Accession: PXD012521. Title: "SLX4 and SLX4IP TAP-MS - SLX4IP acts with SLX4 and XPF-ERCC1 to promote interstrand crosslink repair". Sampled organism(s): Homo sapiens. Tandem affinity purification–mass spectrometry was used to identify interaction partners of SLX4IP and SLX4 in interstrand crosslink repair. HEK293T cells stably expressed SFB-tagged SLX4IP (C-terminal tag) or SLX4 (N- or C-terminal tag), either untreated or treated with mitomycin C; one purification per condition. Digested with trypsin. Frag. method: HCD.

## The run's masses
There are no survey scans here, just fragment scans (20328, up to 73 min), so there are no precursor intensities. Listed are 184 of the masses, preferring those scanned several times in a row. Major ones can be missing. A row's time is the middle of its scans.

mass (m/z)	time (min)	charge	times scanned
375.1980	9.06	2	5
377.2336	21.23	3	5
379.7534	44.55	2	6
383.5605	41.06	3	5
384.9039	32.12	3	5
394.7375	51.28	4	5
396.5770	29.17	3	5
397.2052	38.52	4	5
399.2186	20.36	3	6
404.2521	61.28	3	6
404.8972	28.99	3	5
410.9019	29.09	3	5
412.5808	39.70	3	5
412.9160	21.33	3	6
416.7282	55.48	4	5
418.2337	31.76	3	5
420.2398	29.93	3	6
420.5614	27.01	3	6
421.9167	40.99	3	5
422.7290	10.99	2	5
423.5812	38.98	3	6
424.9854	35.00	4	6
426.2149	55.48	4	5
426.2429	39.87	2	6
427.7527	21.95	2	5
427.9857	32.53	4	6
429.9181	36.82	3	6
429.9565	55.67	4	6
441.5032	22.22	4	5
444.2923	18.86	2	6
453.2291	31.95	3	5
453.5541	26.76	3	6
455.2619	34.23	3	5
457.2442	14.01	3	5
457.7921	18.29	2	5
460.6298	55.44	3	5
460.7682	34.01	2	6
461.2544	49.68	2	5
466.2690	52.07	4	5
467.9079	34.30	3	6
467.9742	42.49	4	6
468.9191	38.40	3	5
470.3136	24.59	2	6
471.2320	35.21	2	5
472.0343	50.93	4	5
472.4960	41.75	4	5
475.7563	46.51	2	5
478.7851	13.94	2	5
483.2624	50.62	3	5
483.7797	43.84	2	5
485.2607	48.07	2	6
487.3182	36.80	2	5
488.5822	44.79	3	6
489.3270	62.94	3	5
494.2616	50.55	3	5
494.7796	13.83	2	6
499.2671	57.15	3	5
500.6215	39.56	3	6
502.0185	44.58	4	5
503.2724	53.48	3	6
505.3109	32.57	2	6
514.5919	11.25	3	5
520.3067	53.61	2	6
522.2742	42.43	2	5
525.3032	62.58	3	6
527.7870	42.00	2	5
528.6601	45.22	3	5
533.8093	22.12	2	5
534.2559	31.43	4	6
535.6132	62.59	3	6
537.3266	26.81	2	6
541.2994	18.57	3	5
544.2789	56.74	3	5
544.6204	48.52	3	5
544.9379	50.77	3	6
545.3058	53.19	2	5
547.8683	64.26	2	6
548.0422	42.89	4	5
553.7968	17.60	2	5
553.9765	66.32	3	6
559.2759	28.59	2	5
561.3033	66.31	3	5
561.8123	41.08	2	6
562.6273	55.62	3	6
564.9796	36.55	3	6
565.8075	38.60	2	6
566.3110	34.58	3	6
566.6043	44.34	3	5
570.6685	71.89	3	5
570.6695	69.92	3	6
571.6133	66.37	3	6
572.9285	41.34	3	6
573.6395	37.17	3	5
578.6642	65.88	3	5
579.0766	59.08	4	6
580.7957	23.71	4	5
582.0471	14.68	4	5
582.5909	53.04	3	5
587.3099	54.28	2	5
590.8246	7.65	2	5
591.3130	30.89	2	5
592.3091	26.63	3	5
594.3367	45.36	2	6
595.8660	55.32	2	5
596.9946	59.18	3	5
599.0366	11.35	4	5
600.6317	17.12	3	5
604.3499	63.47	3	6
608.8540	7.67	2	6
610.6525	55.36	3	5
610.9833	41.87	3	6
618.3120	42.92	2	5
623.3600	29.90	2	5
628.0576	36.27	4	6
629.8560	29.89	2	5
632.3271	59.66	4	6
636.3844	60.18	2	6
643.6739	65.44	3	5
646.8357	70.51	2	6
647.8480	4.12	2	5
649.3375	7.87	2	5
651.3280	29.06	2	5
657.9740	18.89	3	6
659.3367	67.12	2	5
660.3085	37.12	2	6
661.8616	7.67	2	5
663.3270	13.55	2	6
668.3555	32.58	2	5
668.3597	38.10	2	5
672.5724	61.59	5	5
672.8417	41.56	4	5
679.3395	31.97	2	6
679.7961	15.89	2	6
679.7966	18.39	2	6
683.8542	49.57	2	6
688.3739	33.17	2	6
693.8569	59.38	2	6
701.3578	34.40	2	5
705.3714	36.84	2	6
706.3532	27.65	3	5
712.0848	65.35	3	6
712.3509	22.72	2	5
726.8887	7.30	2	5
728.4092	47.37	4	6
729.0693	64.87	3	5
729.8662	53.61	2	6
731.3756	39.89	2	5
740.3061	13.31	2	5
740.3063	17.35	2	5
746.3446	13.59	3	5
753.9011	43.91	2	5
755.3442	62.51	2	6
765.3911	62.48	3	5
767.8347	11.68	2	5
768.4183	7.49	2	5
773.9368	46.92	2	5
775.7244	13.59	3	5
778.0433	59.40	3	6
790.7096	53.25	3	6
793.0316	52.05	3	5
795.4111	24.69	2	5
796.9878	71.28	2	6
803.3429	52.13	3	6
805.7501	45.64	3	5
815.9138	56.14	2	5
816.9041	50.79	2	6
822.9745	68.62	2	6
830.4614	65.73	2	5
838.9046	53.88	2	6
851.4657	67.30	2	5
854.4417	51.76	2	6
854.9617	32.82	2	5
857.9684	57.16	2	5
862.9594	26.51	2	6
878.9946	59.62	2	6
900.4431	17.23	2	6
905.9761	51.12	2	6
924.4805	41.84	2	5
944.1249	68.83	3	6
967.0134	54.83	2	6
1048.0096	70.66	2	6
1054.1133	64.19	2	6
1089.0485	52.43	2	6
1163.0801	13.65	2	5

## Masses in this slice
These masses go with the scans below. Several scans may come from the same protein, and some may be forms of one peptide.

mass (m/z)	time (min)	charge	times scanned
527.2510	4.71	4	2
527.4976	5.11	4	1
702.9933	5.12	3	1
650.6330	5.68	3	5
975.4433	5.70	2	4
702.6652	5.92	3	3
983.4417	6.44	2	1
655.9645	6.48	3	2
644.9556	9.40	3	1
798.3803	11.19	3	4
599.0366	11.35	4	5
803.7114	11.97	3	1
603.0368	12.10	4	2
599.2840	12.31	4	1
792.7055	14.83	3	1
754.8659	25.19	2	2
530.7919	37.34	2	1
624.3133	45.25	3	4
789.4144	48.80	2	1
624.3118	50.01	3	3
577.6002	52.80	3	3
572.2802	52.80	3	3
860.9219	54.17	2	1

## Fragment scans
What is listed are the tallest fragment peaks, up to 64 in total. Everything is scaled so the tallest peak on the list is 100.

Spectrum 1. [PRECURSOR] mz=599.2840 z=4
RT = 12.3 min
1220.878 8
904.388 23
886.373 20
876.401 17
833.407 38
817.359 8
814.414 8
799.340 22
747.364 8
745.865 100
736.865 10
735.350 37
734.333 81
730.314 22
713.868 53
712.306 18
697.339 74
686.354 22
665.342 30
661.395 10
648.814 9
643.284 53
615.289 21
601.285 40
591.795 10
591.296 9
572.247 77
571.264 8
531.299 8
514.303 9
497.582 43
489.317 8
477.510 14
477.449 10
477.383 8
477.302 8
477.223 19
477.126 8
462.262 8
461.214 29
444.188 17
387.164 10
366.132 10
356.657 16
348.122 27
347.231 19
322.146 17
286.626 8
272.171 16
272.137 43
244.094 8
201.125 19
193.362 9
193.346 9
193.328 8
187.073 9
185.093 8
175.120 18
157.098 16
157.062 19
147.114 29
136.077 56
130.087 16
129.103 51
Fragment assignments:
y1 +K: 147.114
y3 +SI: 347.231
y4 +D: 462.262
y6 +AK: 661.395
y12++: 648.814
y13++ +P: 697.339
y14++ +P: 745.865
y14+++: 497.582
b2 +RN(+0.98): 272.137
b3 +D: 387.164
b4 +G: 444.188
b5 +Q: 572.247
b5++: 286.626
b6 +A: 643.284
b6++: 322.146
b7 +S: 730.314
b8 +S: 817.359
b9 +S: 904.388
b21+++: 712.306
y1-H2O: 129.103
y1-NH3: 130.087
y13-CH4SO++: 665.342
y14-CH4SO++: 713.868
y14-H2O++: 736.865
b7-H2O++: 356.657
b8-H2O: 799.340
b9-H2O: 886.373
a6: 615.289
internal SP-CO: 157.098
internal SP: 185.093
internal SI: 201.125
Putative peptide: RN(+0.98)DGQASSSPPSESM(+15.99)GQAKDSIK (98%)
Source protein: Protein SLX4IP (SLX4IP, Q5VYV7)

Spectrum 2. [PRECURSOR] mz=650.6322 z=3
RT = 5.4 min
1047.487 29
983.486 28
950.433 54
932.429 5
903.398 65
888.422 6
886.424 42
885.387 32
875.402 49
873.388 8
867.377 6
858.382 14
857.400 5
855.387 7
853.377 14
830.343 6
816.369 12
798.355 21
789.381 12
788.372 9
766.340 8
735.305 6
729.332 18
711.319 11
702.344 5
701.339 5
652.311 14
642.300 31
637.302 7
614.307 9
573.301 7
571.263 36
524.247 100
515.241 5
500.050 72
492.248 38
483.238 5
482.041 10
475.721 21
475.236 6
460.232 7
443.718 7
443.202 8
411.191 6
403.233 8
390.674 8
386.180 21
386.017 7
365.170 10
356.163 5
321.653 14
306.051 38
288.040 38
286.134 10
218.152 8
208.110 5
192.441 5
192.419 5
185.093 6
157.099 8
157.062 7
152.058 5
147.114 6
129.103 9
Fragment assignments:
y1 +K: 147.114
y2 +A: 218.152
y4 +GQ: 403.233
y6 +SM(+15.99): 637.302
y7 +E: 766.340
y8 +S: 853.377
y9 +P: 950.433
y9++: 475.721
y10 +P: 1047.487
y10++: 524.247
b3 +RND: 386.180
b4 +G: 443.202
b5 +Q: 571.263
b5++: 286.134
b6 +A: 642.300
b6++: 321.653
b7 +S: 729.332
b7++: 365.170
b8 +S: 816.369
b9 +S: 903.398
y1-H2O: 129.103
y6-CH4SO: 573.301
y7-CH4SO: 702.344
y8-CH4SO: 789.381
y9-H2O: 932.429
y9-CH4SO++: 443.718
y10-CH4SO: 983.486
y10-CH4SO++: 492.248
y10-H2O++: 515.241
b7-H2O: 711.319
b7-H2O++: 356.163
b8-H2O: 798.355
b9-H2O: 885.387
a6: 614.307
a7: 701.339
a8: 788.372
a9: 875.402
internal SP-CO: 157.099
internal SP: 185.093
internal PPSE: 411.191
Putative peptide: RNDGQASSSPPSESM(+15.99)GQAK (99%)
Source protein: Protein SLX4IP (SLX4IP, Q5VYV7)

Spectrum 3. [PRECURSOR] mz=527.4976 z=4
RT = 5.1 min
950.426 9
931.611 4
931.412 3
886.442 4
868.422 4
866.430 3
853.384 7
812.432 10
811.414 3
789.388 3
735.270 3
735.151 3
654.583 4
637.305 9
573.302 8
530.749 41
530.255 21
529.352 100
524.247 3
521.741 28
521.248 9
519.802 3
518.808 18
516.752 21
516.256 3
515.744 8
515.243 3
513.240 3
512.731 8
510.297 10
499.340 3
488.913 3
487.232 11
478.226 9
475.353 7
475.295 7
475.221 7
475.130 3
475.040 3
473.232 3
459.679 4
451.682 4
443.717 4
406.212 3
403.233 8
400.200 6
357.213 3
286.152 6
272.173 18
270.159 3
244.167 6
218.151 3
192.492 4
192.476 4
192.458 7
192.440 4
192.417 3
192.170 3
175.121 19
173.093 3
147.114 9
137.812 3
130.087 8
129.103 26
Against scan 2, the neutral mass is about 157.09 Da heavier. The peaks in common include that scan's y1, y2, y4, y6, y8, y9 and y10++. Moved by the same mass, divided by the ion's charge: that scan's b6++ to 400.200 (b7++ here), b7++ to 443.717 (b8++ here).
Fragment assignments:
y1 +K: 147.114
y2 +A: 218.151
y4 +GQ: 403.233
y6 +SM(+15.99): 637.305
y8 +SE: 853.384
y9 +P: 950.426
y10++ +P: 524.247
b7++: 400.200
b8++ +S: 443.717
b9++ +S: 487.232
b10++ +S: 530.749
y1-H2O: 129.103
y1-NH3: 130.087
y6-CH4SO: 573.302
y8-CH4SO: 789.388
y9-CH4SO: 886.442
y10-H2O++: 515.243
y10-NH3++: 515.744
b8-H2O: 868.422
b9-H2O++: 478.226
b10-H2O++: 521.741
Putative peptide: RRN(+0.98)DGQASSSPPSESM(+15.99)GQAK (90%); alternatively RRNDGQ(+0.98)ASSSPPSESM(+15.99)GQAK (5%)
The site of the modification is ambiguous.
Source protein: Protein SLX4IP (SLX4IP, Q5VYV7)

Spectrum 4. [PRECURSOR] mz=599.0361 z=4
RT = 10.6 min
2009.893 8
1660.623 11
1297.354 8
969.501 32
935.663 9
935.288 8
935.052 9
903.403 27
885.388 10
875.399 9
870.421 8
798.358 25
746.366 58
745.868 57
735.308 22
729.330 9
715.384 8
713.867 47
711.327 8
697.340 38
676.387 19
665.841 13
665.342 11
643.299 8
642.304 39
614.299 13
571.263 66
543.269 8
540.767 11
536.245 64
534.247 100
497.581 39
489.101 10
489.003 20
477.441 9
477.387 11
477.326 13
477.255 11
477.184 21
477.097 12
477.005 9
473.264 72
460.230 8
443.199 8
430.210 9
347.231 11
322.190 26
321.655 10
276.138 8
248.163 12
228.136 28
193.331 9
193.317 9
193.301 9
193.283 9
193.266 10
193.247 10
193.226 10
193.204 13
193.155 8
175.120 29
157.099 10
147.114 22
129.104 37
Relative to scan 1, the neutral mass is about 0.99 Da lighter. Shared peaks include that scan's y1, y3, y13++, y14++ and y14+++. Shifted by that mass, divided by the ion's charge: scan 1's b4 to 443.199, b5 to 571.263, b6 to 642.304, b6++ to 321.655, b7 to 729.330.
Fragment assignments:
y1 +K: 147.114
y3 +SI: 347.231
y10++: 540.767
y13++ +PSE: 697.340
y14++ +P: 745.868
y14+++: 497.581
b4: 443.199
b5 +Q: 571.263
b6 +A: 642.304
b6++: 321.655
b7 +S: 729.330
b9 +SS: 903.403
y1-H2O: 129.104
y6-H2O++: 322.190
y13-CH4SO++: 665.342
y14-CH4SO++: 713.867
b7-H2O: 711.327
b8-H2O: 798.358
b9-H2O: 885.388
a5: 543.269
a9: 875.399
y13-CH4SO++ isotope: 665.841
y14++ isotope: 746.366
Putative peptide: RNDGQASSSPPSESM(+15.99)GQAKDSIK (90%)
Source protein: Protein SLX4IP (SLX4IP, Q5VYV7)

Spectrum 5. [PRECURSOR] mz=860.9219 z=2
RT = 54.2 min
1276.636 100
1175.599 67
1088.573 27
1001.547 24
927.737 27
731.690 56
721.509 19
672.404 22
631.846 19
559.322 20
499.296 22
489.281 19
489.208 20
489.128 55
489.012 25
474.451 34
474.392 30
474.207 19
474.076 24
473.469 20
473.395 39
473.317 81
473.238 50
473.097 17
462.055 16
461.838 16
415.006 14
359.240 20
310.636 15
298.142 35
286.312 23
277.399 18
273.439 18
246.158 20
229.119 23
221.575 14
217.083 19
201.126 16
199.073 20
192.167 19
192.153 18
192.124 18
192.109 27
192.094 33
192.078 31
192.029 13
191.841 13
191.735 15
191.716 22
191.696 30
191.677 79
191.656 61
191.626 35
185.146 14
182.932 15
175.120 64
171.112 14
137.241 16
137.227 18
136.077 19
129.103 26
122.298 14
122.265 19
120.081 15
Fragment assignments:
y1 +R: 175.120
y2 +A: 246.158
y3 +I: 359.240
y5 +AE: 559.322
y6 +I: 672.404
y10: 1088.573
y11 +S: 1175.599
y12 +T: 1276.636
b2 +DT: 217.083
b2-H2O: 199.073
b3-H2O: 298.142
Putative peptide: DTVETSSDS(+27.99)VIAEIAR (75%); alternatively DTVETSS(+27.99)DSVIAEIAR (10%)
The site of the modification is ambiguous.
Source protein: Protein SLX4IP (SLX4IP, Q5VYV7)

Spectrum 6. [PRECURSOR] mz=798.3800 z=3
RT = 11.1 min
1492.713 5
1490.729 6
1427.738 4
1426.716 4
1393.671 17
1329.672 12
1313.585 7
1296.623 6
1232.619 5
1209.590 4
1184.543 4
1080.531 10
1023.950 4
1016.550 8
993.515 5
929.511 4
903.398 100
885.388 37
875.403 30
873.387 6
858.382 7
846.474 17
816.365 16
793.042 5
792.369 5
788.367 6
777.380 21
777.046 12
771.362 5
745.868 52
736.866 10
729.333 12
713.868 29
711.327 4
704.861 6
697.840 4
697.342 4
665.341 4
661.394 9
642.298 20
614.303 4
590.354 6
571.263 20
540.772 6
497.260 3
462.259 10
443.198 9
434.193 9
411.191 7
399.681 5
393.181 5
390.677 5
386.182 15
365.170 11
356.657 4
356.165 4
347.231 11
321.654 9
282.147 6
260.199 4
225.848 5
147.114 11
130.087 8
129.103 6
Same neutral mass as scan 4, at another charge and at about the same time. Shared peaks include scan 4's b6++, b7, b9, y1, y3, y10++, y13++ and y14++.
Fragment assignments:
y1 +K: 147.114
y2 +I: 260.199
y3 +S: 347.231
y4 +D: 462.259
y5 +K: 590.354
y6 +A: 661.394
y8 +GQ: 846.474
y9 +M(+15.99): 993.515
y9++: 497.260
y10++ +S: 540.772
y11 +E: 1209.590
y12 +S: 1296.623
y13 +P: 1393.671
y13++: 697.342
y14 +P: 1490.729
y14++: 745.868
b3 +RND: 386.182
b5 +GQ: 571.263
b6 +A: 642.298
b6++: 321.654
b7 +S: 729.333
b7++: 365.170
b8 +S: 816.365
b9 +S: 903.398
b12 +PPS: 1184.543
b13 +E: 1313.585
b20++: 1023.950
y1-H2O: 129.103
y1-NH3: 130.087
y9-CH4SO: 929.511
y10-CH4SO: 1016.550
y12-CH4SO: 1232.619
y13-CH4SO: 1329.672
y13-CH4SO++: 665.341
y14-CH4SO++: 713.868
y14-H2O++: 736.866
b7-H2O: 711.327
b7-H2O++: 356.165
b7-NH3++: 356.657
b8-H2O++: 399.681
b9-H2O: 885.388
a6: 614.303
a8: 788.367
a9: 875.403
precursor-CH4SO+++: 777.046
precursor-H2O+++: 792.369
internal SPP: 282.147
internal PPSE: 411.191
y13++ isotope: 697.840
precursor-CH4SO+++ isotope: 777.380
Putative peptide: RNDGQASSSPPSESM(+15.99)GQAKDSIK (99%)
Source protein: Protein SLX4IP (SLX4IP, Q5VYV7)

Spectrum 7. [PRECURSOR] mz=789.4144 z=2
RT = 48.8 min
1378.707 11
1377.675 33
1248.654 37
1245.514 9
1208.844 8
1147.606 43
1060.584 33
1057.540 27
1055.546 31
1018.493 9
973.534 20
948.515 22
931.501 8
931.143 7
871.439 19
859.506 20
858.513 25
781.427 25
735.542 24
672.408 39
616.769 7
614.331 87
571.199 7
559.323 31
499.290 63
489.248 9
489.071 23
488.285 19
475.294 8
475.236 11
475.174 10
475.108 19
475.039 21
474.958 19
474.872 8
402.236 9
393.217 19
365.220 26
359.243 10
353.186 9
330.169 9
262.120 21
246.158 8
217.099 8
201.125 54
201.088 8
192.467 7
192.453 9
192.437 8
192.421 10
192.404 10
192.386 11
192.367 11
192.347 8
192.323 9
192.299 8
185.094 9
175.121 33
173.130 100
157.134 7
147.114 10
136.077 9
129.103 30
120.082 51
Fragment assignments:
y1 +R: 175.121
y2 +A: 246.158
y3 +I: 359.243
y4 +E: 488.285
y5 +A: 559.323
y6 +I: 672.408
y8 +SV: 858.513
y9 +D: 973.534
y10 +S: 1060.584
y11 +S: 1147.606
y12 +T: 1248.654
b2 +TV: 201.125
b3 +E: 330.169
a2: 173.130
Putative peptide: TVETSSDSVIAEIAR (99%)
Source protein: Protein SLX4IP (SLX4IP, Q5VYV7)

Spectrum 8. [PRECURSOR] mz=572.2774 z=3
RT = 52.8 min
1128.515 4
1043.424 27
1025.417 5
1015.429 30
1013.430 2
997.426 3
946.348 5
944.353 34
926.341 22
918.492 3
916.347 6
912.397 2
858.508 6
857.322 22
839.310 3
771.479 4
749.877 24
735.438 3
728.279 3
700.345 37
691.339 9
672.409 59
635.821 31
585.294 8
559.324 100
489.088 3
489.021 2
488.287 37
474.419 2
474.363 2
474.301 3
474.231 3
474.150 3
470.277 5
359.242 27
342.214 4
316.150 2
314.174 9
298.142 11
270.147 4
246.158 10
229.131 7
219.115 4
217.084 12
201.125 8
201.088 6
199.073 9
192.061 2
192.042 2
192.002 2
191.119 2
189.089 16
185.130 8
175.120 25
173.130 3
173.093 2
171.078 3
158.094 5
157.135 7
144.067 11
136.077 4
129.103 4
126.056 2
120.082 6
Against scan 7, the neutral mass is about 137.00 Da heavier. Recurring here: that scan's y1, y2, y3, y4, y5, y6 and y8.
Fragment assignments:
y1 +R: 175.120
y2 +A: 246.158
y3 +I: 359.242
y4 +E: 488.287
y5 +A: 559.324
y6 +I: 672.409
y7 +V: 771.479
y8 +S: 858.508
y11++ +SSD(+21.98): 585.294
y12++ +T: 635.821
y13++ +E: 700.345
y14++ +V: 749.877
b2 +DT: 217.084
b3 +V: 316.150
b8: 857.322
b9 +S: 944.353
b10 +V: 1043.424
y1-NH3: 158.094
y2-NH3: 229.131
y3-NH3: 342.214
y4-H2O: 470.277
y13-H2O++: 691.339
b2-H2O: 199.073
b3-H2O: 298.142
b8-H2O: 839.310
b9-H2O: 926.341
b10-H2O: 1025.417
a2: 189.089
a10: 1015.429
internal IA-CO: 157.135
internal AE-CO: 173.093
internal TV-CO: 173.130
internal IA: 185.130
internal AE: 201.088
internal TV: 201.125
internal IAE: 314.174
Putative peptide: DTVETSSDSVIAEIAR, carrying a sodium ion in place of a proton (+21.982 Da) at an undetermined site (90%)
Source protein: Protein SLX4IP (SLX4IP, Q5VYV7)

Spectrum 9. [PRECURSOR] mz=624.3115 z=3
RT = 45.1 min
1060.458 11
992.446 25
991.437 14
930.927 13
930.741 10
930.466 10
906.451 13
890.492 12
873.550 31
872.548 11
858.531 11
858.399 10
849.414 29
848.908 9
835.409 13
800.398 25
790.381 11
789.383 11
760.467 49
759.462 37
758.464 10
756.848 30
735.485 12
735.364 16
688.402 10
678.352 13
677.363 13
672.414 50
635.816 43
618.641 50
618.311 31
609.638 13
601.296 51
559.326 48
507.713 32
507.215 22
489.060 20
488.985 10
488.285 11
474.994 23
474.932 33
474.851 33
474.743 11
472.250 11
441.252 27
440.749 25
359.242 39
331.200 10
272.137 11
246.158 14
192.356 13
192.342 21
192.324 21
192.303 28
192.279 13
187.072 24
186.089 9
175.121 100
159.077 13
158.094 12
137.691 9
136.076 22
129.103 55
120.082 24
Relative to scan 8, the neutral mass is about 156.10 Da heavier. Shared peaks include that scan's y1, y2, y3, y4, y5, y6 and y12++. Shifted by that mass: that scan's b3 to 472.250 (b4 here).
Fragment assignments:
y1 +R: 175.121
y2 +A: 246.158
y3 +I: 359.242
y4 +E: 488.285
y5 +A: 559.326
y6 +I: 672.414
y12++: 635.816
y15++ +TVE: 800.398
b2 +RD: 272.137
b4 +TV: 472.250
b5 +E: 601.296
b7 +TS: 789.383
b9++ +SD(+21.98): 507.215
b14++: 756.848
b16++ +IA: 848.908
y1-NH3: 158.094
b8-H2O: 858.399
precursor-H2O+++: 618.311
precursor-NH3+++: 618.641
b7 isotope: 790.381
Putative peptide: RDTVETSSDSVIAEIAR with a sodium ion in place of a proton (+21.982 Da); the site is not settled (90%)
Source protein: Protein SLX4IP (SLX4IP, Q5VYV7)

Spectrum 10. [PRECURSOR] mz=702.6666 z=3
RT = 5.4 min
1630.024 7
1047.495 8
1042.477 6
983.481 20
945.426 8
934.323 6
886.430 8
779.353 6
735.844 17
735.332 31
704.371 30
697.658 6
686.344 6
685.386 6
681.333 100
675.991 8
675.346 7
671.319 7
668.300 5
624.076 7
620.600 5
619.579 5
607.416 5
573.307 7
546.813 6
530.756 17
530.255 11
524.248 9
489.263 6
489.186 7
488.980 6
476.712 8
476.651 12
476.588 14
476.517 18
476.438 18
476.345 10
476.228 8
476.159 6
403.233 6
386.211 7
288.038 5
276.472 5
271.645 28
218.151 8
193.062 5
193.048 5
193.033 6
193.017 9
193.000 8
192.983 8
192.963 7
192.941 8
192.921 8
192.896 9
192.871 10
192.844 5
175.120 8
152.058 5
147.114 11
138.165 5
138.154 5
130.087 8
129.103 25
Compared with scan 3, the neutral mass is about 0.98 Da lighter. Recurring here: that scan's y1, y2, y4 and y10++. Moved by the same mass, divided by the ion's charge: that scan's b10++ to 530.255.
Fragment assignments:
y1 +K: 147.114
y2 +A: 218.151
y4 +GQ: 403.233
y10: 1047.495
y10++: 524.248
b4++: 271.645
b10++: 530.255
y1-H2O: 129.103
y1-NH3: 130.087
y4-NH3: 386.211
y6-CH4SO: 573.307
y9-CH4SO: 886.430
y10-CH4SO: 983.481
b10-NH3: 1042.477
precursor-CH4SO+++: 681.333
Putative peptide: RRNDGQASSSPPSESM(+15.99)GQAK (90%)
Source protein: Protein SLX4IP (SLX4IP, Q5VYV7)

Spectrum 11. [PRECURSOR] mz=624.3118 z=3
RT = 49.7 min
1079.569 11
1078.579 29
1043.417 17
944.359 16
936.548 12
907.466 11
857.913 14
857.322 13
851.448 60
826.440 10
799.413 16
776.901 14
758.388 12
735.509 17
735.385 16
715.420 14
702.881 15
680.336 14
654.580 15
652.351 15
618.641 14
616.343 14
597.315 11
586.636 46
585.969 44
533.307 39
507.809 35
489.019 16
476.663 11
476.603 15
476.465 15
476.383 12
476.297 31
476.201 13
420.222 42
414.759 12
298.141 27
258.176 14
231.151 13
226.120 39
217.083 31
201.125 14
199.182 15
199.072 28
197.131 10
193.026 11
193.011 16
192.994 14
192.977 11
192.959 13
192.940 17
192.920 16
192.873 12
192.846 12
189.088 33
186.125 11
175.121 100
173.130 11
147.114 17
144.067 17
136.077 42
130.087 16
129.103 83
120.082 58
Relative to scan 8, this peptide measures about 156.10 Da heavier. Recurring here: that scan's b2, b8, b9, b10 and y1. Moved by the same mass: that scan's y5 to 715.420 (y6 here).
Fragment assignments:
y1 +R: 175.121
y4++ +IAR: 258.176
y6 +AE: 715.420
y7++ +I: 414.759
y9++ +SV: 507.809
y12++ +SSD: 652.351
y13++ +T: 702.881
y16+++ +TVE(+21.98): 585.969
b2 +DT: 217.083
b8: 857.322
b9 +S: 944.359
b10 +V: 1043.417
b2-H2O: 199.072
b3-H2O: 298.141
a2: 189.088
precursor-NH3+++: 618.641
Putative peptide: DTVETSSDSVIAEIARR + a sodium ion in place of a proton (+21.982 Da) (site open) (90%)
Source protein: Protein SLX4IP (SLX4IP, Q5VYV7)

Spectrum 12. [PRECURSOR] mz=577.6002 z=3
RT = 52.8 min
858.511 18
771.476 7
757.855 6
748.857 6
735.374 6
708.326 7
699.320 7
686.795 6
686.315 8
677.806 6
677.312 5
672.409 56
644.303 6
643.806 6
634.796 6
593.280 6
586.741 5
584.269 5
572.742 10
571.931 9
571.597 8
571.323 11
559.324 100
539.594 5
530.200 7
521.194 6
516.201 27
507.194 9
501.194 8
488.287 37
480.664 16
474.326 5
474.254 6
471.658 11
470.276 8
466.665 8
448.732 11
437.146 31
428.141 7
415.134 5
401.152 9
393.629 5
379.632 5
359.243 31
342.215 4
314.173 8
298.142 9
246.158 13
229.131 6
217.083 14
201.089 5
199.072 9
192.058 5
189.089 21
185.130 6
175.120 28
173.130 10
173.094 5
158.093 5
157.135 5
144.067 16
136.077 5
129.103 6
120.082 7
Relative to scan 8, this peptide measures about 15.97 Da heavier. The peaks in common include that scan's y1, y2, y3, y4, y5, y6, y7 and y8. Shifted by that mass, divided by the ion's charge: that scan's y11++ to 593.280, y12++ to 643.806, y13++ to 708.326, y14++ to 757.855.
Fragment assignments:
y1 +R: 175.120
y2 +A: 246.158
y3 +I: 359.243
y4 +E: 488.287
y5 +A: 559.324
y6 +I: 672.409
y7 +V: 771.476
y8 +S: 858.511
y11++ +SSD(+37.95): 593.280
y12++ +T: 643.806
y13++ +E: 708.326
y14++ +V: 757.855
b2 +DT: 217.083
y1-NH3: 158.093
y2-NH3: 229.131
y3-NH3: 342.215
y4-H2O: 470.276
y11-H2O++: 584.269
y12-H2O++: 634.796
y13-H2O++: 699.320
y14-H2O++: 748.857
b2-H2O: 199.072
b3-H2O: 298.142
a2: 189.089
precursor-H2O+++: 571.597
precursor-NH3+++: 571.931
internal IA-CO: 157.135
internal AE-CO: 173.094
internal IA: 185.130
internal AE: 201.089
internal IAE: 314.173
y12++ isotope: 644.303
Putative peptide: DTVETSSDSVIAEIAR plus a calcium ion in place of two protons (+37.947 Da), site not determined (90%)
Source protein: Protein SLX4IP (SLX4IP, Q5VYV7)

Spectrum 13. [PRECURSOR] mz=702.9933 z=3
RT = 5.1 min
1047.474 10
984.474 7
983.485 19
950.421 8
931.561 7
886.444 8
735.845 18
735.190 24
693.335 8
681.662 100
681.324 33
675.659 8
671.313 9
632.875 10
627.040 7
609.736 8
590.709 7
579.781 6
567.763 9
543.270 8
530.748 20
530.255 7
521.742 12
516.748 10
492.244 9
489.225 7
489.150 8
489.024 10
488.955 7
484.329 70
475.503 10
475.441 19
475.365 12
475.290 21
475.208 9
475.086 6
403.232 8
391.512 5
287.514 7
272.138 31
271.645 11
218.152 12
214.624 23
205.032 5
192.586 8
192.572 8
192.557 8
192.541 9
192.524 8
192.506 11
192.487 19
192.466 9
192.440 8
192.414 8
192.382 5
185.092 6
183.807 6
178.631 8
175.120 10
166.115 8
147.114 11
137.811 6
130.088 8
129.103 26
The same neutral mass as scan 3, in a different charge state and at about the same time. The peaks in common include that scan's b10++, y1, y2, y4 and y9.
Fragment assignments:
y1 +K: 147.114
y2 +A: 218.152
y4 +GQ: 403.232
y9: 950.421
y10 +P: 1047.474
y11++ +S: 567.763
b3++ +RRN(+0.98): 214.624
b4 +D: 543.270
b4++: 272.138
b10++: 530.748
b13++ +PPS: 671.313
b14++ +E: 735.845
y1-H2O: 129.103
y1-NH3: 130.088
y10-CH4SO: 983.485
b10-H2O++: 521.742
precursor-CH4SO+++: 681.662
Putative peptide: RRN(+0.98)DGQASSSPPSESM(+15.99)GQAK (95%)
Source protein: Protein SLX4IP (SLX4IP, Q5VYV7)

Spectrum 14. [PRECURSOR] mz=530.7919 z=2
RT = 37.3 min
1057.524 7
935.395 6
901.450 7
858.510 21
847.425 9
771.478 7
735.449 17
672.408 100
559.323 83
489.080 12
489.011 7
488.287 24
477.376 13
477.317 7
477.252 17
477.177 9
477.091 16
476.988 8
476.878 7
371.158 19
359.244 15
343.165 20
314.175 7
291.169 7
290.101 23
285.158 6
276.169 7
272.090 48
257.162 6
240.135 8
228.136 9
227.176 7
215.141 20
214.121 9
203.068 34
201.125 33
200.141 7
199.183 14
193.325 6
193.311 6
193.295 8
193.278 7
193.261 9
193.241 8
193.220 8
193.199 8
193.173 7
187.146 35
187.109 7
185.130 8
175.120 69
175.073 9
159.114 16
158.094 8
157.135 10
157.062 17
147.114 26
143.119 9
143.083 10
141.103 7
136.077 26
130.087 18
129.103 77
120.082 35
Relative to scan 7, the neutral mass is about 517.24 Da lighter. Shared peaks include that scan's y1, y3, y4, y5, y6 and y8.
Fragment assignments:
y1 +R: 175.120
y3 +IA: 359.244
y4 +E: 488.287
y5 +A: 559.323
y6 +I: 672.408
y7 +V: 771.478
y8 +S: 858.510
b2 +SD: 203.068
b3 +S: 290.101
y1-NH3: 158.094
b3-H2O: 272.090
b4-H2O: 371.158
a2: 175.073
internal IA-CO: 157.135
internal SV-CO: 159.114
internal IA: 185.130
internal SV: 187.109
internal IAE: 314.175
Putative peptide: SDSVIAEIAR (99%)
Source protein: Protein SLX4IP (SLX4IP, Q5VYV7)

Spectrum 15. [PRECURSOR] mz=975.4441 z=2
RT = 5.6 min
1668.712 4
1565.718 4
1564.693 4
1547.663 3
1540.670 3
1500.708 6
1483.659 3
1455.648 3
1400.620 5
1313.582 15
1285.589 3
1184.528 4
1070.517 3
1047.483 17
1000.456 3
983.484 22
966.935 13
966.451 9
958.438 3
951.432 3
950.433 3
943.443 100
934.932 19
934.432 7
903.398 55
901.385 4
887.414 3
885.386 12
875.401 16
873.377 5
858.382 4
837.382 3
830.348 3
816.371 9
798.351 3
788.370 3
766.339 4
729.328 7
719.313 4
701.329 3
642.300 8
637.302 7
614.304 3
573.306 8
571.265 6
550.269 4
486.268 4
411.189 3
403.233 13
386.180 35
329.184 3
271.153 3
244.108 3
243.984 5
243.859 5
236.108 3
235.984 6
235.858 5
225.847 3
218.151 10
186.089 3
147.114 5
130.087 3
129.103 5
Same neutral mass as scan 2, in a different charge state and at about the same time. Recurring here: scan 2's b9, y1, y2, y4, y6, y7, y9 and y10.
Fragment assignments:
y1 +K: 147.114
y2 +A: 218.151
y4 +GQ: 403.233
y5 +M(+15.99): 550.269
y6 +S: 637.302
y7 +E: 766.339
y9 +PS: 950.433
y10 +P: 1047.483
y16: 1564.693
b2 +RN: 271.153
b3 +D: 386.180
b5 +GQ: 571.265
b6 +A: 642.300
b7 +S: 729.328
b8 +S: 816.371
b9 +S: 903.398
b10 +P: 1000.456
b12 +PS: 1184.528
b13 +E: 1313.582
b14 +S: 1400.620
b15 +M(+15.99): 1547.663
y1-H2O: 129.103
y1-NH3: 130.087
y3-NH3: 329.184
y5-CH4SO: 486.268
y6-CH4SO: 573.306
y10-CH4SO: 983.484
y11-CH4SO: 1070.517
y16-CH4SO: 1500.708
b8-H2O: 798.351
b9-H2O: 885.386
b15-CH4SO: 1483.659
b16-CH4SO: 1540.670
a6: 614.304
a8: 788.370
a9: 875.401
a13: 1285.589
precursor-CH4SO++: 943.443
precursor-NH3++: 966.935
internal GQ: 186.089
internal PPSE: 411.189
y9 isotope: 951.432
Putative peptide: RNDGQASSSPPSESM(+15.99)GQAK (99%)
Source protein: Protein SLX4IP (SLX4IP, Q5VYV7)

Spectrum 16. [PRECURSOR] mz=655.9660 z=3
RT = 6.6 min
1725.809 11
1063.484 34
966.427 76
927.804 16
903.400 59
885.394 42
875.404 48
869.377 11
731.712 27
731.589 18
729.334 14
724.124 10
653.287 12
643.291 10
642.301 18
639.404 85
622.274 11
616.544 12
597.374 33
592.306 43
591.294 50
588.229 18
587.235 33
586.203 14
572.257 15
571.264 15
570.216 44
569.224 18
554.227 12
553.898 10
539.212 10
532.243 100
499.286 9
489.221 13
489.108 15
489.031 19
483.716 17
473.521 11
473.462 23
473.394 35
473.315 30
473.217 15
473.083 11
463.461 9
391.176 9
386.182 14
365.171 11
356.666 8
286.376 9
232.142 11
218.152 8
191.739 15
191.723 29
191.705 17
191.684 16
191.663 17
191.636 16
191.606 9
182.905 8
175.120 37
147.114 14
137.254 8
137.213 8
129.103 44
Against scan 2, the neutral mass is about 16.00 Da heavier. Recurring here: that scan's b3, b5, b6, b7, b7++, b9, y1 and y2. Moved by the same mass, divided by the ion's charge: that scan's y8 to 869.377, y9 to 966.427, y9++ to 483.716, y10 to 1063.484, y10++ to 532.243.
Fragment assignments:
y1 +K: 147.114
y2 +A: 218.152
y8: 869.377
y9 +P: 966.427
y9++: 483.716
y10 +P: 1063.484
y10++: 532.243
b3 +RND: 386.182
b5 +GQ: 571.264
b6 +A: 642.301
b7 +S: 729.334
b7++: 365.171
b9 +SS: 903.400
y1-H2O: 129.103
b9-H2O: 885.394
a9: 875.404
Putative peptide: RNDGQASSSPPSESM(+31.99)GQAK (85%)
Source protein: Protein SLX4IP (SLX4IP, Q5VYV7)

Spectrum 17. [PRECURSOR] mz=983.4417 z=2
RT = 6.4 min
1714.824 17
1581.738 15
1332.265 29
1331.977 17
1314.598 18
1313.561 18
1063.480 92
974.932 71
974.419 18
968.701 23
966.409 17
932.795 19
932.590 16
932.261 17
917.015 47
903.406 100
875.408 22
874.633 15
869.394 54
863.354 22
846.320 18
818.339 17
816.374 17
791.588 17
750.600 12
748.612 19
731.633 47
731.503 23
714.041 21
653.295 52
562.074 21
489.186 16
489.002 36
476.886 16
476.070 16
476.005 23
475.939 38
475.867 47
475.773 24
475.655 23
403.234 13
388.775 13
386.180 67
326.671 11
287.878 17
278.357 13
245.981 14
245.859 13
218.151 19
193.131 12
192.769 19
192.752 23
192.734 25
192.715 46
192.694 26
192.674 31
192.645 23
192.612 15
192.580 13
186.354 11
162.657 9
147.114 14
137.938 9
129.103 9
Fragment assignments:
y1 +K: 147.114
y2 +A: 218.151
y4 +GQ: 403.234
y6 +SM(+31.99): 653.295
y9 +PSE: 966.409
y10 +P: 1063.480
b3 +RND: 386.180
b8: 816.374
b9 +S: 903.406
b13: 1313.561
y1-H2O: 129.103
a9: 875.408
precursor-H2O++: 974.419
precursor-NH3++: 974.932
Putative peptide: RNDGQASSSPPSESM(+31.99)GQAK (40%)
Source protein: Protein SLX4IP (SLX4IP, Q5VYV7), if the peptide is right

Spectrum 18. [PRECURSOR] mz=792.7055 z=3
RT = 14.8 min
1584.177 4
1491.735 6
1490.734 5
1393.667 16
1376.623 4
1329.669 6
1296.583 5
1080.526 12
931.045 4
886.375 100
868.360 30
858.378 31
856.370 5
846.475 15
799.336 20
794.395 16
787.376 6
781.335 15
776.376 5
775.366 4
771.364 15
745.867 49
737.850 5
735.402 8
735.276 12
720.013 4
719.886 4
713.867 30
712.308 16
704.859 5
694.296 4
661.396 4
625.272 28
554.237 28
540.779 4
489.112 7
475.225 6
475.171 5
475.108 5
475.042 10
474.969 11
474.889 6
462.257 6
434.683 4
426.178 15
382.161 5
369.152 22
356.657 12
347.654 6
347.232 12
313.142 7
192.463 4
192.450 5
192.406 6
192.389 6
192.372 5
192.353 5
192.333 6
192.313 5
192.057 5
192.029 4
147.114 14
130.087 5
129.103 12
Relative to scan 4, this peptide measures about 17.02 Da lighter. Recurring here: that scan's y1, y3, y10++ and y14++. Moved by the same mass, divided by the ion's charge: that scan's b4 to 426.178, b5 to 554.237, b6 to 625.272, b6++ to 313.142, b7 to 712.308.
Fragment assignments:
y1 +K: 147.114
y3 +SI: 347.232
y4 +D: 462.257
y6 +AK: 661.396
y8 +GQ: 846.475
y10++ +SM(+15.99): 540.779
y13 +PSE: 1393.667
y14 +P: 1490.734
y14++: 745.867
b3 +RN(-17.03)D: 369.152
b4 +G: 426.178
b5 +Q: 554.237
b6 +A: 625.272
b6++: 313.142
b7 +S: 712.308
b7++: 356.657
b8 +S: 799.336
b9 +S: 886.375
y1-H2O: 129.103
y1-NH3: 130.087
y13-CH4SO: 1329.669
y14-CH4SO++: 713.867
b7-H2O: 694.296
b7-H2O++: 347.654
b8-H2O: 781.335
b9-H2O: 868.360
b9-H2O++: 434.683
a9: 858.378
y14 isotope: 1491.735
Putative peptide: RN(-17.03)DGQASSSPPSESM(+15.99)GQAKDSIK (70%)
Source protein: Protein SLX4IP (SLX4IP, Q5VYV7), if the peptide is right

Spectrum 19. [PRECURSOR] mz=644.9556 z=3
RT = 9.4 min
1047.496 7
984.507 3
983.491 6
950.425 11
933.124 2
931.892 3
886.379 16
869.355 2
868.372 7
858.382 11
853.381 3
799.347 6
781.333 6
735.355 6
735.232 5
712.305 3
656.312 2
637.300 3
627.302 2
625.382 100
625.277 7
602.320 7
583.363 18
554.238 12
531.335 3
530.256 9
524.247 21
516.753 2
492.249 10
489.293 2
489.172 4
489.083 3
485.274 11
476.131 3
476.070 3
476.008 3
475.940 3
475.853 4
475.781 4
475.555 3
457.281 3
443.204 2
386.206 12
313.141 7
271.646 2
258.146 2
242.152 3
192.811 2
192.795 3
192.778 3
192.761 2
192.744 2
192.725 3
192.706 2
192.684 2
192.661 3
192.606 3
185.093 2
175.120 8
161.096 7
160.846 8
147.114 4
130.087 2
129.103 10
Relative to scan 15, this peptide measures about 17.03 Da lighter. Shared peaks include scan 15's y1, y6, y9 and y10. Shifted by that mass: that scan's b5 to 554.238, b6 to 625.277, b7 to 712.305, b8 to 799.347, b9 to 886.379.
Fragment assignments:
y1 +K: 147.114
y6: 637.300
y8 +SE: 853.381
y9 +P: 950.425
y10 +P: 1047.496
y10++: 524.247
b5: 554.238
b6 +A: 625.277
b6++: 313.141
b7 +S: 712.305
b8 +S: 799.347
b9 +S: 886.379
y1-H2O: 129.103
y1-NH3: 130.087
y4-NH3: 386.206
y10-CH4SO: 983.491
y10-CH4SO++: 492.249
b8-H2O: 781.333
b9-H2O: 868.372
b9-NH3: 869.355
a9: 858.382
Putative peptide: RN(-17.03)DGQASSSPPSESM(+15.99)GQAK (50%); alternatively RNDGQ(-17.03)ASSSPPSESM(+15.99)GQAK (20%)
The site of the modification is ambiguous.
Source protein: Protein SLX4IP (SLX4IP, Q5VYV7), if the peptide is right

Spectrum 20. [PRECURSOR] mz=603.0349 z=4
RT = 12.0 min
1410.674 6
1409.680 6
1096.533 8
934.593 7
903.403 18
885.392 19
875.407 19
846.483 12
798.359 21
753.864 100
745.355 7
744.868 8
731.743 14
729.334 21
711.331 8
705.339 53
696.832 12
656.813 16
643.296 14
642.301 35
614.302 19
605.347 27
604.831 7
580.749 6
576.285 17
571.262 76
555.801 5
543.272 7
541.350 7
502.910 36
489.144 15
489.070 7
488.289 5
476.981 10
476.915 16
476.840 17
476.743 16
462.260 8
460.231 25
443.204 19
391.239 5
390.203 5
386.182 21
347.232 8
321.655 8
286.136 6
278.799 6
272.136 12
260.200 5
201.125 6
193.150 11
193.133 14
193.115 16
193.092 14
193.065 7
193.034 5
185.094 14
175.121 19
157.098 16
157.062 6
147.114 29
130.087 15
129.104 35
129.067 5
Compared with scan 16, this peptide measures about 443.23 Da heavier. Shared peaks include scan 16's b3, b5, b6, b7, b9 and y1. Shifted by that mass, divided by the ion's charge: scan 16's y9 to 1409.680 (y13 here), y9++ to 705.339 (y13++ here), y10++ to 753.864 (y14++ here).
Fragment assignments:
y1 +K: 147.114
y2 +I: 260.200
y3 +S: 347.232
y4 +D: 462.260
y8: 846.483
y10 +SM(+31.99): 1096.533
y12++ +SE: 656.813
y13 +P: 1409.680
y13++: 705.339
y14++ +P: 753.864
y14+++: 502.910
b3 +RND: 386.182
b4 +G: 443.204
b5 +Q: 571.262
b5++: 286.136
b6 +A: 642.301
b6++: 321.655
b7 +S: 729.334
b9 +SS: 903.403
y1-H2O: 129.104
y1-NH3: 130.087
y13-NH3++: 696.832
y14-H2O++: 744.868
y14-NH3++: 745.355
y17-H2O++: 875.407
b7-H2O: 711.331
b8-H2O: 798.359
b9-H2O: 885.392
a5: 543.272
a6: 614.302
internal SP-CO: 157.098
internal SP: 185.094
internal SI: 201.125
y13 isotope: 1410.674
Putative peptide: RNDGQASSSPPSESM(+31.99)GQAKDSIK (90%)
Source protein: Protein SLX4IP (SLX4IP, Q5VYV7)

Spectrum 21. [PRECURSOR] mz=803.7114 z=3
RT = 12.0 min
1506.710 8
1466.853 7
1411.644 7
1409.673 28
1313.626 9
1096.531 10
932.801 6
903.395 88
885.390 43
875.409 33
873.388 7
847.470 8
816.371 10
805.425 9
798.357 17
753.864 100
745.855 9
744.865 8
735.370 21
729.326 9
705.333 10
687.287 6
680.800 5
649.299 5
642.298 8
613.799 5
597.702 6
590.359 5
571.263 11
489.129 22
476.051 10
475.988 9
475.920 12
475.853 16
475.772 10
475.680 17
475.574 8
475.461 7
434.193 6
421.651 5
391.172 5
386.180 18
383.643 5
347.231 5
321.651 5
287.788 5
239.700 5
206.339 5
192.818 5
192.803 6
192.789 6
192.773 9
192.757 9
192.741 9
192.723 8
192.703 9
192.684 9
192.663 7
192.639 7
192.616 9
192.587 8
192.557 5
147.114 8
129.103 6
Same neutral mass as scan 20, in a different charge state and at about the same time. Shared peaks include scan 20's b7, b9, y1, y3, y10, y13, y13++ and y14++.
Fragment assignments:
y1 +K: 147.114
y3 +SI: 347.231
y5 +KD: 590.359
y10: 1096.531
y13 +PSE: 1409.673
y13++: 705.333
y14 +P: 1506.710
y14++: 753.864
b3 +RND: 386.180
b5 +GQ: 571.263
b6 +A: 642.298
b6++: 321.651
b7 +S: 729.326
b8 +S: 816.371
b9 +S: 903.395
y1-H2O: 129.103
y14-H2O++: 744.865
y17-H2O++: 875.409
b8-H2O: 798.357
b9-H2O: 885.390
Putative peptide: RNDGQASSSPPSESM(+31.99)GQAKDSIK (85%)
Source protein: Protein SLX4IP (SLX4IP, Q5VYV7)

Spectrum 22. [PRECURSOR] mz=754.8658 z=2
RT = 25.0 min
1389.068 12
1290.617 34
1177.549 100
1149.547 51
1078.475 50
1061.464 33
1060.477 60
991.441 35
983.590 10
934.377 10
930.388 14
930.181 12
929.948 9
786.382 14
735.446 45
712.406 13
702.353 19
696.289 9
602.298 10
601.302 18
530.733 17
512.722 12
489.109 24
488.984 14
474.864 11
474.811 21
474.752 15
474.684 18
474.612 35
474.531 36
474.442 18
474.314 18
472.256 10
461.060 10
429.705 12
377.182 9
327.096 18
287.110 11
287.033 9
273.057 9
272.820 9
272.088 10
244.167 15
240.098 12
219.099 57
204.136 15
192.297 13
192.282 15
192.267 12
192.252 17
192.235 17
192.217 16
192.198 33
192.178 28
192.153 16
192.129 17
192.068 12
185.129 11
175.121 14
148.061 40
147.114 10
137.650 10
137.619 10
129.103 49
Fragment assignments:
y1 +E: 148.061
y2 +A: 219.099
b4: 472.256
b5 +E: 601.302
b6 +T: 702.353
b9 +SSD: 991.441
b10 +S: 1078.475
b11 +V: 1177.549
b12 +I: 1290.617
b8-H2O++: 429.705
b10-H2O: 1060.477
b10-NH3: 1061.464
b10-H2O++: 530.733
a11: 1149.547
Putative peptide: RDTVETSSDSVIAE (99%)
Source protein: Protein SLX4IP (SLX4IP, Q5VYV7)

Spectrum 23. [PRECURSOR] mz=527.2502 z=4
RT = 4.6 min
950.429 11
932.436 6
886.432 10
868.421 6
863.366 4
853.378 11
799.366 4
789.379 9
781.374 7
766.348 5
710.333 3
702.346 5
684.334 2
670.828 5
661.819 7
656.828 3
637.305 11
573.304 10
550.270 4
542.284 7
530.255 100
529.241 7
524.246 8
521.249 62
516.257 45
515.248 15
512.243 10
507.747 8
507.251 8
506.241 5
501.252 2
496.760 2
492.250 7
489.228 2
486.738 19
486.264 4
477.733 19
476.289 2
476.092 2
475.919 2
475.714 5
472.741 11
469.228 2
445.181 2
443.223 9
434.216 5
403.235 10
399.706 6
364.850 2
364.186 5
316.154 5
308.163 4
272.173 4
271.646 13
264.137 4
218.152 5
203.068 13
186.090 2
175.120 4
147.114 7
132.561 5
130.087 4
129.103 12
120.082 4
The same neutral mass as scan 10, in a different charge state. The peaks in common include that scan's b4++, b10++, y1, y2, y4 and y10++.
Fragment assignments:
y1 +K: 147.114
y2 +A: 218.152
y4 +GQ: 403.235
y5 +M(+15.99): 550.270
y6 +S: 637.305
y7 +E: 766.348
y8 +S: 853.378
y9 +P: 950.429
y9++: 475.714
y10++ +P: 524.246
b4: 542.284
b4++: 271.646
b6++ +GQ: 364.186
b7++ +A: 399.706
b8++ +S: 443.223
b9++ +S: 486.738
b10++ +S: 530.255
b13++ +PPS: 670.828
y1-H2O: 129.103
y1-NH3: 130.087
y6-CH4SO: 573.304
y7-CH4SO: 702.346
y8-CH4SO: 789.379
y9-CH4SO: 886.432
y10-CH4SO++: 492.250
y10-H2O++: 515.248
b6-NH3: 710.333
b7-NH3: 781.374
b8-H2O++: 434.216
b9-H2O++: 477.733
b10-H2O++: 521.249
b13-H2O++: 661.819
internal GQ: 186.090
Putative peptide: RRNDGQASSSPPSESM(+15.99)GQAK (99%)
Source protein: Protein SLX4IP (SLX4IP, Q5VYV7)

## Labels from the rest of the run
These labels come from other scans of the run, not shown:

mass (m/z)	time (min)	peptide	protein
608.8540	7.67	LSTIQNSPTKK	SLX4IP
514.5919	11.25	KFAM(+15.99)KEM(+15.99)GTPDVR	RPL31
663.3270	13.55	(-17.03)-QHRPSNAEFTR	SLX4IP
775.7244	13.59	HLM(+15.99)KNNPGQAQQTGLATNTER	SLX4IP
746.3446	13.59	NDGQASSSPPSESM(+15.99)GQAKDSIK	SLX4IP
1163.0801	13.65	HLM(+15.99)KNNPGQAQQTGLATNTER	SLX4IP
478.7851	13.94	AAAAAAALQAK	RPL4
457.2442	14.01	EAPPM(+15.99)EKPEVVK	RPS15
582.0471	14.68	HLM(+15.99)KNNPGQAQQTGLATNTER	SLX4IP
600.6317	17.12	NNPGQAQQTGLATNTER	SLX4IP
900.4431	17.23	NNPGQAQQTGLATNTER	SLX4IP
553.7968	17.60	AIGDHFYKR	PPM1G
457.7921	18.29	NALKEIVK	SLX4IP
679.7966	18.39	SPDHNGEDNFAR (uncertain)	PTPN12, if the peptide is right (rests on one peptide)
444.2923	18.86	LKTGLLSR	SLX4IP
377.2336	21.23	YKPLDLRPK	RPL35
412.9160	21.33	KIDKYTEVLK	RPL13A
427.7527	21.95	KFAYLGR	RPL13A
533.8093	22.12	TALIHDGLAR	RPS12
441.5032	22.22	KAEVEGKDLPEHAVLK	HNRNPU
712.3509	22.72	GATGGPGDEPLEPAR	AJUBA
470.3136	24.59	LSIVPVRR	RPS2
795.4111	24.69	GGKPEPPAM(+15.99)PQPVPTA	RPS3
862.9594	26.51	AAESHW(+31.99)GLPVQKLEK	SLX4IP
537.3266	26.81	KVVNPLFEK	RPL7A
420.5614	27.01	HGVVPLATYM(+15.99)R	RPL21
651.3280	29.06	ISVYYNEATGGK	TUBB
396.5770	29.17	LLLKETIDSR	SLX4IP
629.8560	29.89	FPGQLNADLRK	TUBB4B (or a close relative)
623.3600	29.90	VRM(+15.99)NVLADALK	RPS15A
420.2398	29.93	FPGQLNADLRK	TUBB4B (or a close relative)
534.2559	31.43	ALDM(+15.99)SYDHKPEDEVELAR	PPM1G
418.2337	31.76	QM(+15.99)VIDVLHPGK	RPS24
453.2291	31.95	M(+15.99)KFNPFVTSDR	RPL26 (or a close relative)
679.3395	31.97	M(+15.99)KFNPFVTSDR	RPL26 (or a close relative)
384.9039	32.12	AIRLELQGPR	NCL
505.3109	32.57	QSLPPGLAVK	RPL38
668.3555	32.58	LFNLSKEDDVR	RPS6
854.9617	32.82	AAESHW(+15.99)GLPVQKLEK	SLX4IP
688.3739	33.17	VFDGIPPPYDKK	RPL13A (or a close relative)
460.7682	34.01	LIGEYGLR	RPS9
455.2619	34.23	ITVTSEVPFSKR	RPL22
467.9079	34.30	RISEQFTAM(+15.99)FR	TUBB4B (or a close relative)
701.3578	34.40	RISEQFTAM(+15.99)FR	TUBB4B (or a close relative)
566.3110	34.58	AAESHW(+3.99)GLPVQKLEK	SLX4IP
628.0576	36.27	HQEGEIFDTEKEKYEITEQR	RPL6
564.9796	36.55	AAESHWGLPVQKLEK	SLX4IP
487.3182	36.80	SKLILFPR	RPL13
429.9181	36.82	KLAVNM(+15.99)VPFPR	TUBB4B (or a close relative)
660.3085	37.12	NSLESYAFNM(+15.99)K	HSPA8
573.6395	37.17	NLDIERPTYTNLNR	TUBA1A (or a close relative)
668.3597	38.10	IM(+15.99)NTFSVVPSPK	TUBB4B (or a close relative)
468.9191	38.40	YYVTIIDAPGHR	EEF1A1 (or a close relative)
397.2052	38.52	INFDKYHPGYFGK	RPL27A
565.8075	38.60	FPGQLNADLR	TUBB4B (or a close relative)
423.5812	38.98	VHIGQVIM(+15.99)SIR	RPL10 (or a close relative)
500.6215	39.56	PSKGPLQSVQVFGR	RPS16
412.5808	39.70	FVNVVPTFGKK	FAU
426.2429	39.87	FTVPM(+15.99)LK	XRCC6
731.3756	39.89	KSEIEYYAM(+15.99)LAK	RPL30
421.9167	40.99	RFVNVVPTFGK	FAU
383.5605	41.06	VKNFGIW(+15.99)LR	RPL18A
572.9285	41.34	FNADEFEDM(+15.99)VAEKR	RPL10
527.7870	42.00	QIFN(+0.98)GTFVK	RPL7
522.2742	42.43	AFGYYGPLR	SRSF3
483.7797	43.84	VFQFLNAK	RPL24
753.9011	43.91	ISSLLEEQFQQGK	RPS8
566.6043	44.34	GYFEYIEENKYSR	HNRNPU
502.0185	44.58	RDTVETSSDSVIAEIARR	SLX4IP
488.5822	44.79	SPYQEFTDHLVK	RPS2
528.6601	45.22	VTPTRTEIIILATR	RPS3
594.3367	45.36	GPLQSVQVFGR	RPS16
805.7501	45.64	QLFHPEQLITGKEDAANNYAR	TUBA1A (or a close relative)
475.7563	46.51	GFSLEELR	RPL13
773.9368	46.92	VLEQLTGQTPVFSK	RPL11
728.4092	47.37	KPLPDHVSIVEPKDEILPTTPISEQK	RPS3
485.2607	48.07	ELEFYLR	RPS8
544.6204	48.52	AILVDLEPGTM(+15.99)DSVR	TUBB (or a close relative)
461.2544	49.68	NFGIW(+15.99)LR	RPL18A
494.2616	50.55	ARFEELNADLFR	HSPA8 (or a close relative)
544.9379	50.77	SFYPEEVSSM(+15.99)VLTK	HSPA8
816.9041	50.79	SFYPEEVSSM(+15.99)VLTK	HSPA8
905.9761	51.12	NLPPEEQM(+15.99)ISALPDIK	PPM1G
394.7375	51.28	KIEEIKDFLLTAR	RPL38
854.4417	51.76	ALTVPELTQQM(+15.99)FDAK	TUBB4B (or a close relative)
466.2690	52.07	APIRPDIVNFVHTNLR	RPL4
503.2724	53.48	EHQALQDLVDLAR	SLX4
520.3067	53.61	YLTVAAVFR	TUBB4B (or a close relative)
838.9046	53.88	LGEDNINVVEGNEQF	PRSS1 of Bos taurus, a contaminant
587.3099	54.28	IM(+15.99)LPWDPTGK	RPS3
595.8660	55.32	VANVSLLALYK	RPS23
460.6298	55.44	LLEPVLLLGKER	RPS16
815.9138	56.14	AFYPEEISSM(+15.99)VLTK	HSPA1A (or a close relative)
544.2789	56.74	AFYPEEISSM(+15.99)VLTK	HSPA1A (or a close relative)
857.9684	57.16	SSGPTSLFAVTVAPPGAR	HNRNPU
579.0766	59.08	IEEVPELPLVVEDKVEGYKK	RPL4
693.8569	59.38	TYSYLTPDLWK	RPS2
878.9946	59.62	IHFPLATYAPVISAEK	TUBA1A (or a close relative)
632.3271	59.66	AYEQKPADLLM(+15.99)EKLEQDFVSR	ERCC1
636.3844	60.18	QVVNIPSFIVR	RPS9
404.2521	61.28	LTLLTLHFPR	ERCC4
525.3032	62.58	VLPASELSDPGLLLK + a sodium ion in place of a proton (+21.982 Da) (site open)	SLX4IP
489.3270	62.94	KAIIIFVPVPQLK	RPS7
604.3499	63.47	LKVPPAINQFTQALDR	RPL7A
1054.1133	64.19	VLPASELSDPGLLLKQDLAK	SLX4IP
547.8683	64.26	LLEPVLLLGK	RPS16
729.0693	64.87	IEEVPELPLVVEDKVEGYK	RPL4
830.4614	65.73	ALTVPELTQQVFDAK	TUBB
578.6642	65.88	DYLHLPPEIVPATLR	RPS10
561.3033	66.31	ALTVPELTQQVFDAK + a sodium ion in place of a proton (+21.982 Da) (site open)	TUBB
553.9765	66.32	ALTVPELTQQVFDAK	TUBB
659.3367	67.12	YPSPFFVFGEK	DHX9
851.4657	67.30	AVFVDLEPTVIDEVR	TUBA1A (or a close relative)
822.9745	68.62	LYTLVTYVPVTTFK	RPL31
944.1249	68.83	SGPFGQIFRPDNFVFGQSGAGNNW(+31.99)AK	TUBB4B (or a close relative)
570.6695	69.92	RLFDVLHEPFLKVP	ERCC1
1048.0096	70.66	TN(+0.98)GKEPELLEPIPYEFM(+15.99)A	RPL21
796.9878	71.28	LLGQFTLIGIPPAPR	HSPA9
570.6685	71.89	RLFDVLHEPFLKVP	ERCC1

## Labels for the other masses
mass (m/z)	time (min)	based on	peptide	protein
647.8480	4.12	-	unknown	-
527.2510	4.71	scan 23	RRNDGQASSSPPSESM(+15.99)GQAK	SLX4IP
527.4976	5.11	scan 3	RRN(+0.98)DGQASSSPPSESM(+15.99)GQAK (site uncertain)	SLX4IP
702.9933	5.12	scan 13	RRN(+0.98)DGQASSSPPSESM(+15.99)GQAK	SLX4IP
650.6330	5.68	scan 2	RNDGQASSSPPSESM(+15.99)GQAK	SLX4IP
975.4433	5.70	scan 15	RNDGQASSSPPSESM(+15.99)GQAK	SLX4IP
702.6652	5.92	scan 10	RRNDGQASSSPPSESM(+15.99)GQAK	SLX4IP
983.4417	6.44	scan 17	RNDGQASSSPPSESM(+31.99)GQAK (only a guess)	SLX4IP, if the peptide is right
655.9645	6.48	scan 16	RNDGQASSSPPSESM(+31.99)GQAK	SLX4IP
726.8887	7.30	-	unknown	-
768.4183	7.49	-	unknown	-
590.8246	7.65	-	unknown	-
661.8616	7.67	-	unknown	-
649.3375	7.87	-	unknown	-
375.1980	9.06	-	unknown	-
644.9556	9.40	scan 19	RN(-17.03)DGQASSSPPSESM(+15.99)GQAK (uncertain)	SLX4IP, if the peptide is right
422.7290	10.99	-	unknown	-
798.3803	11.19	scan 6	RNDGQASSSPPSESM(+15.99)GQAKDSIK	SLX4IP
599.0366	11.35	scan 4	RNDGQASSSPPSESM(+15.99)GQAKDSIK	SLX4IP
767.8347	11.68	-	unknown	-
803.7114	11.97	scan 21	RNDGQASSSPPSESM(+31.99)GQAKDSIK	SLX4IP
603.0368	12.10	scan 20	RNDGQASSSPPSESM(+31.99)GQAKDSIK	SLX4IP
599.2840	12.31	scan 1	RN(+0.98)DGQASSSPPSESM(+15.99)GQAKDSIK	SLX4IP
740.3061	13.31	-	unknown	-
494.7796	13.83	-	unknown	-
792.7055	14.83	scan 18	RN(-17.03)DGQASSSPPSESM(+15.99)GQAKDSIK (uncertain)	SLX4IP, if the peptide is right
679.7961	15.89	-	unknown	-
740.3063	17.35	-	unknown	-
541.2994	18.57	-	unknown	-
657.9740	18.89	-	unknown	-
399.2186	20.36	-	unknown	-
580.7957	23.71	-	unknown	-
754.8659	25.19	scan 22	RDTVETSSDSVIAE	SLX4IP
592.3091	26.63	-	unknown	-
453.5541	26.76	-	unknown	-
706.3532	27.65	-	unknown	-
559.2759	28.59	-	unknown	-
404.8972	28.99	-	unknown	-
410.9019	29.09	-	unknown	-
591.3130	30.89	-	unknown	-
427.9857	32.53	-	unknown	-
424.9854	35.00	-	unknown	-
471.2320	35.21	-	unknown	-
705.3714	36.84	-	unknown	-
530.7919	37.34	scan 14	SDSVIAEIAR	SLX4IP
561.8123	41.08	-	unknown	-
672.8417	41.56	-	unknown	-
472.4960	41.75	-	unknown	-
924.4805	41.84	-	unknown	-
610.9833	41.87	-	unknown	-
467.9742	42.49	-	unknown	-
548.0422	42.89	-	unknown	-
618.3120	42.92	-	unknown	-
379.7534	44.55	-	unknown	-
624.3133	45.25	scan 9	RDTVETSSDSVIAEIAR, carrying a sodium ion in place of a proton (+21.982 Da) at an undetermined site	SLX4IP
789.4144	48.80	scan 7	TVETSSDSVIAEIAR	SLX4IP
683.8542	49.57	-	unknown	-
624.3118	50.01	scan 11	DTVETSSDSVIAEIARR and a sodium ion in place of a proton (+21.982 Da), position not fixed by the fragments	SLX4IP
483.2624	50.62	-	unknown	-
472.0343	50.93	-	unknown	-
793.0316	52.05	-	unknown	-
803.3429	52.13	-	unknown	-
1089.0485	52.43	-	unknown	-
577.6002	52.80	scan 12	DTVETSSDSVIAEIAR and a calcium ion in place of two protons (+37.947 Da), position not fixed by the fragments	SLX4IP
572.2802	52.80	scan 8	DTVETSSDSVIAEIAR with a sodium ion in place of a proton (+21.982 Da) (unlocalised)	SLX4IP
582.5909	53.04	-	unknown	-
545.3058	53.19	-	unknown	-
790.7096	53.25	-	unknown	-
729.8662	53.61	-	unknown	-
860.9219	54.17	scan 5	DTVETSSDS(+27.99)VIAEIAR (site uncertain)	SLX4IP
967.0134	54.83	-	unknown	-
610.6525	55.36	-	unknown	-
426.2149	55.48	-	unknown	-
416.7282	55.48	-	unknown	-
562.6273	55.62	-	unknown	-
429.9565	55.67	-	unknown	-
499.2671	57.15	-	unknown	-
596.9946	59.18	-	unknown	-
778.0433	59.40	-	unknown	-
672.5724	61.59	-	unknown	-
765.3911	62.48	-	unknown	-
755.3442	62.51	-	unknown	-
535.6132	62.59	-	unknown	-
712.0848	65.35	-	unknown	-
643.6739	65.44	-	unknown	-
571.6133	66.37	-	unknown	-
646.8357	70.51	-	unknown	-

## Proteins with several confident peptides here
- Scans 1, 2, 3, 4, 5, 6, 7, 8, 9, 10, 11, 12, 13, 14, 15, 16, 20, 21, 22 and 23: 9 peptides of Protein SLX4IP (SLX4IP, Q5VYV7). These scans cover residues 187-227 of its 408 residues. Scans 17, 18 and 19 may belong here too.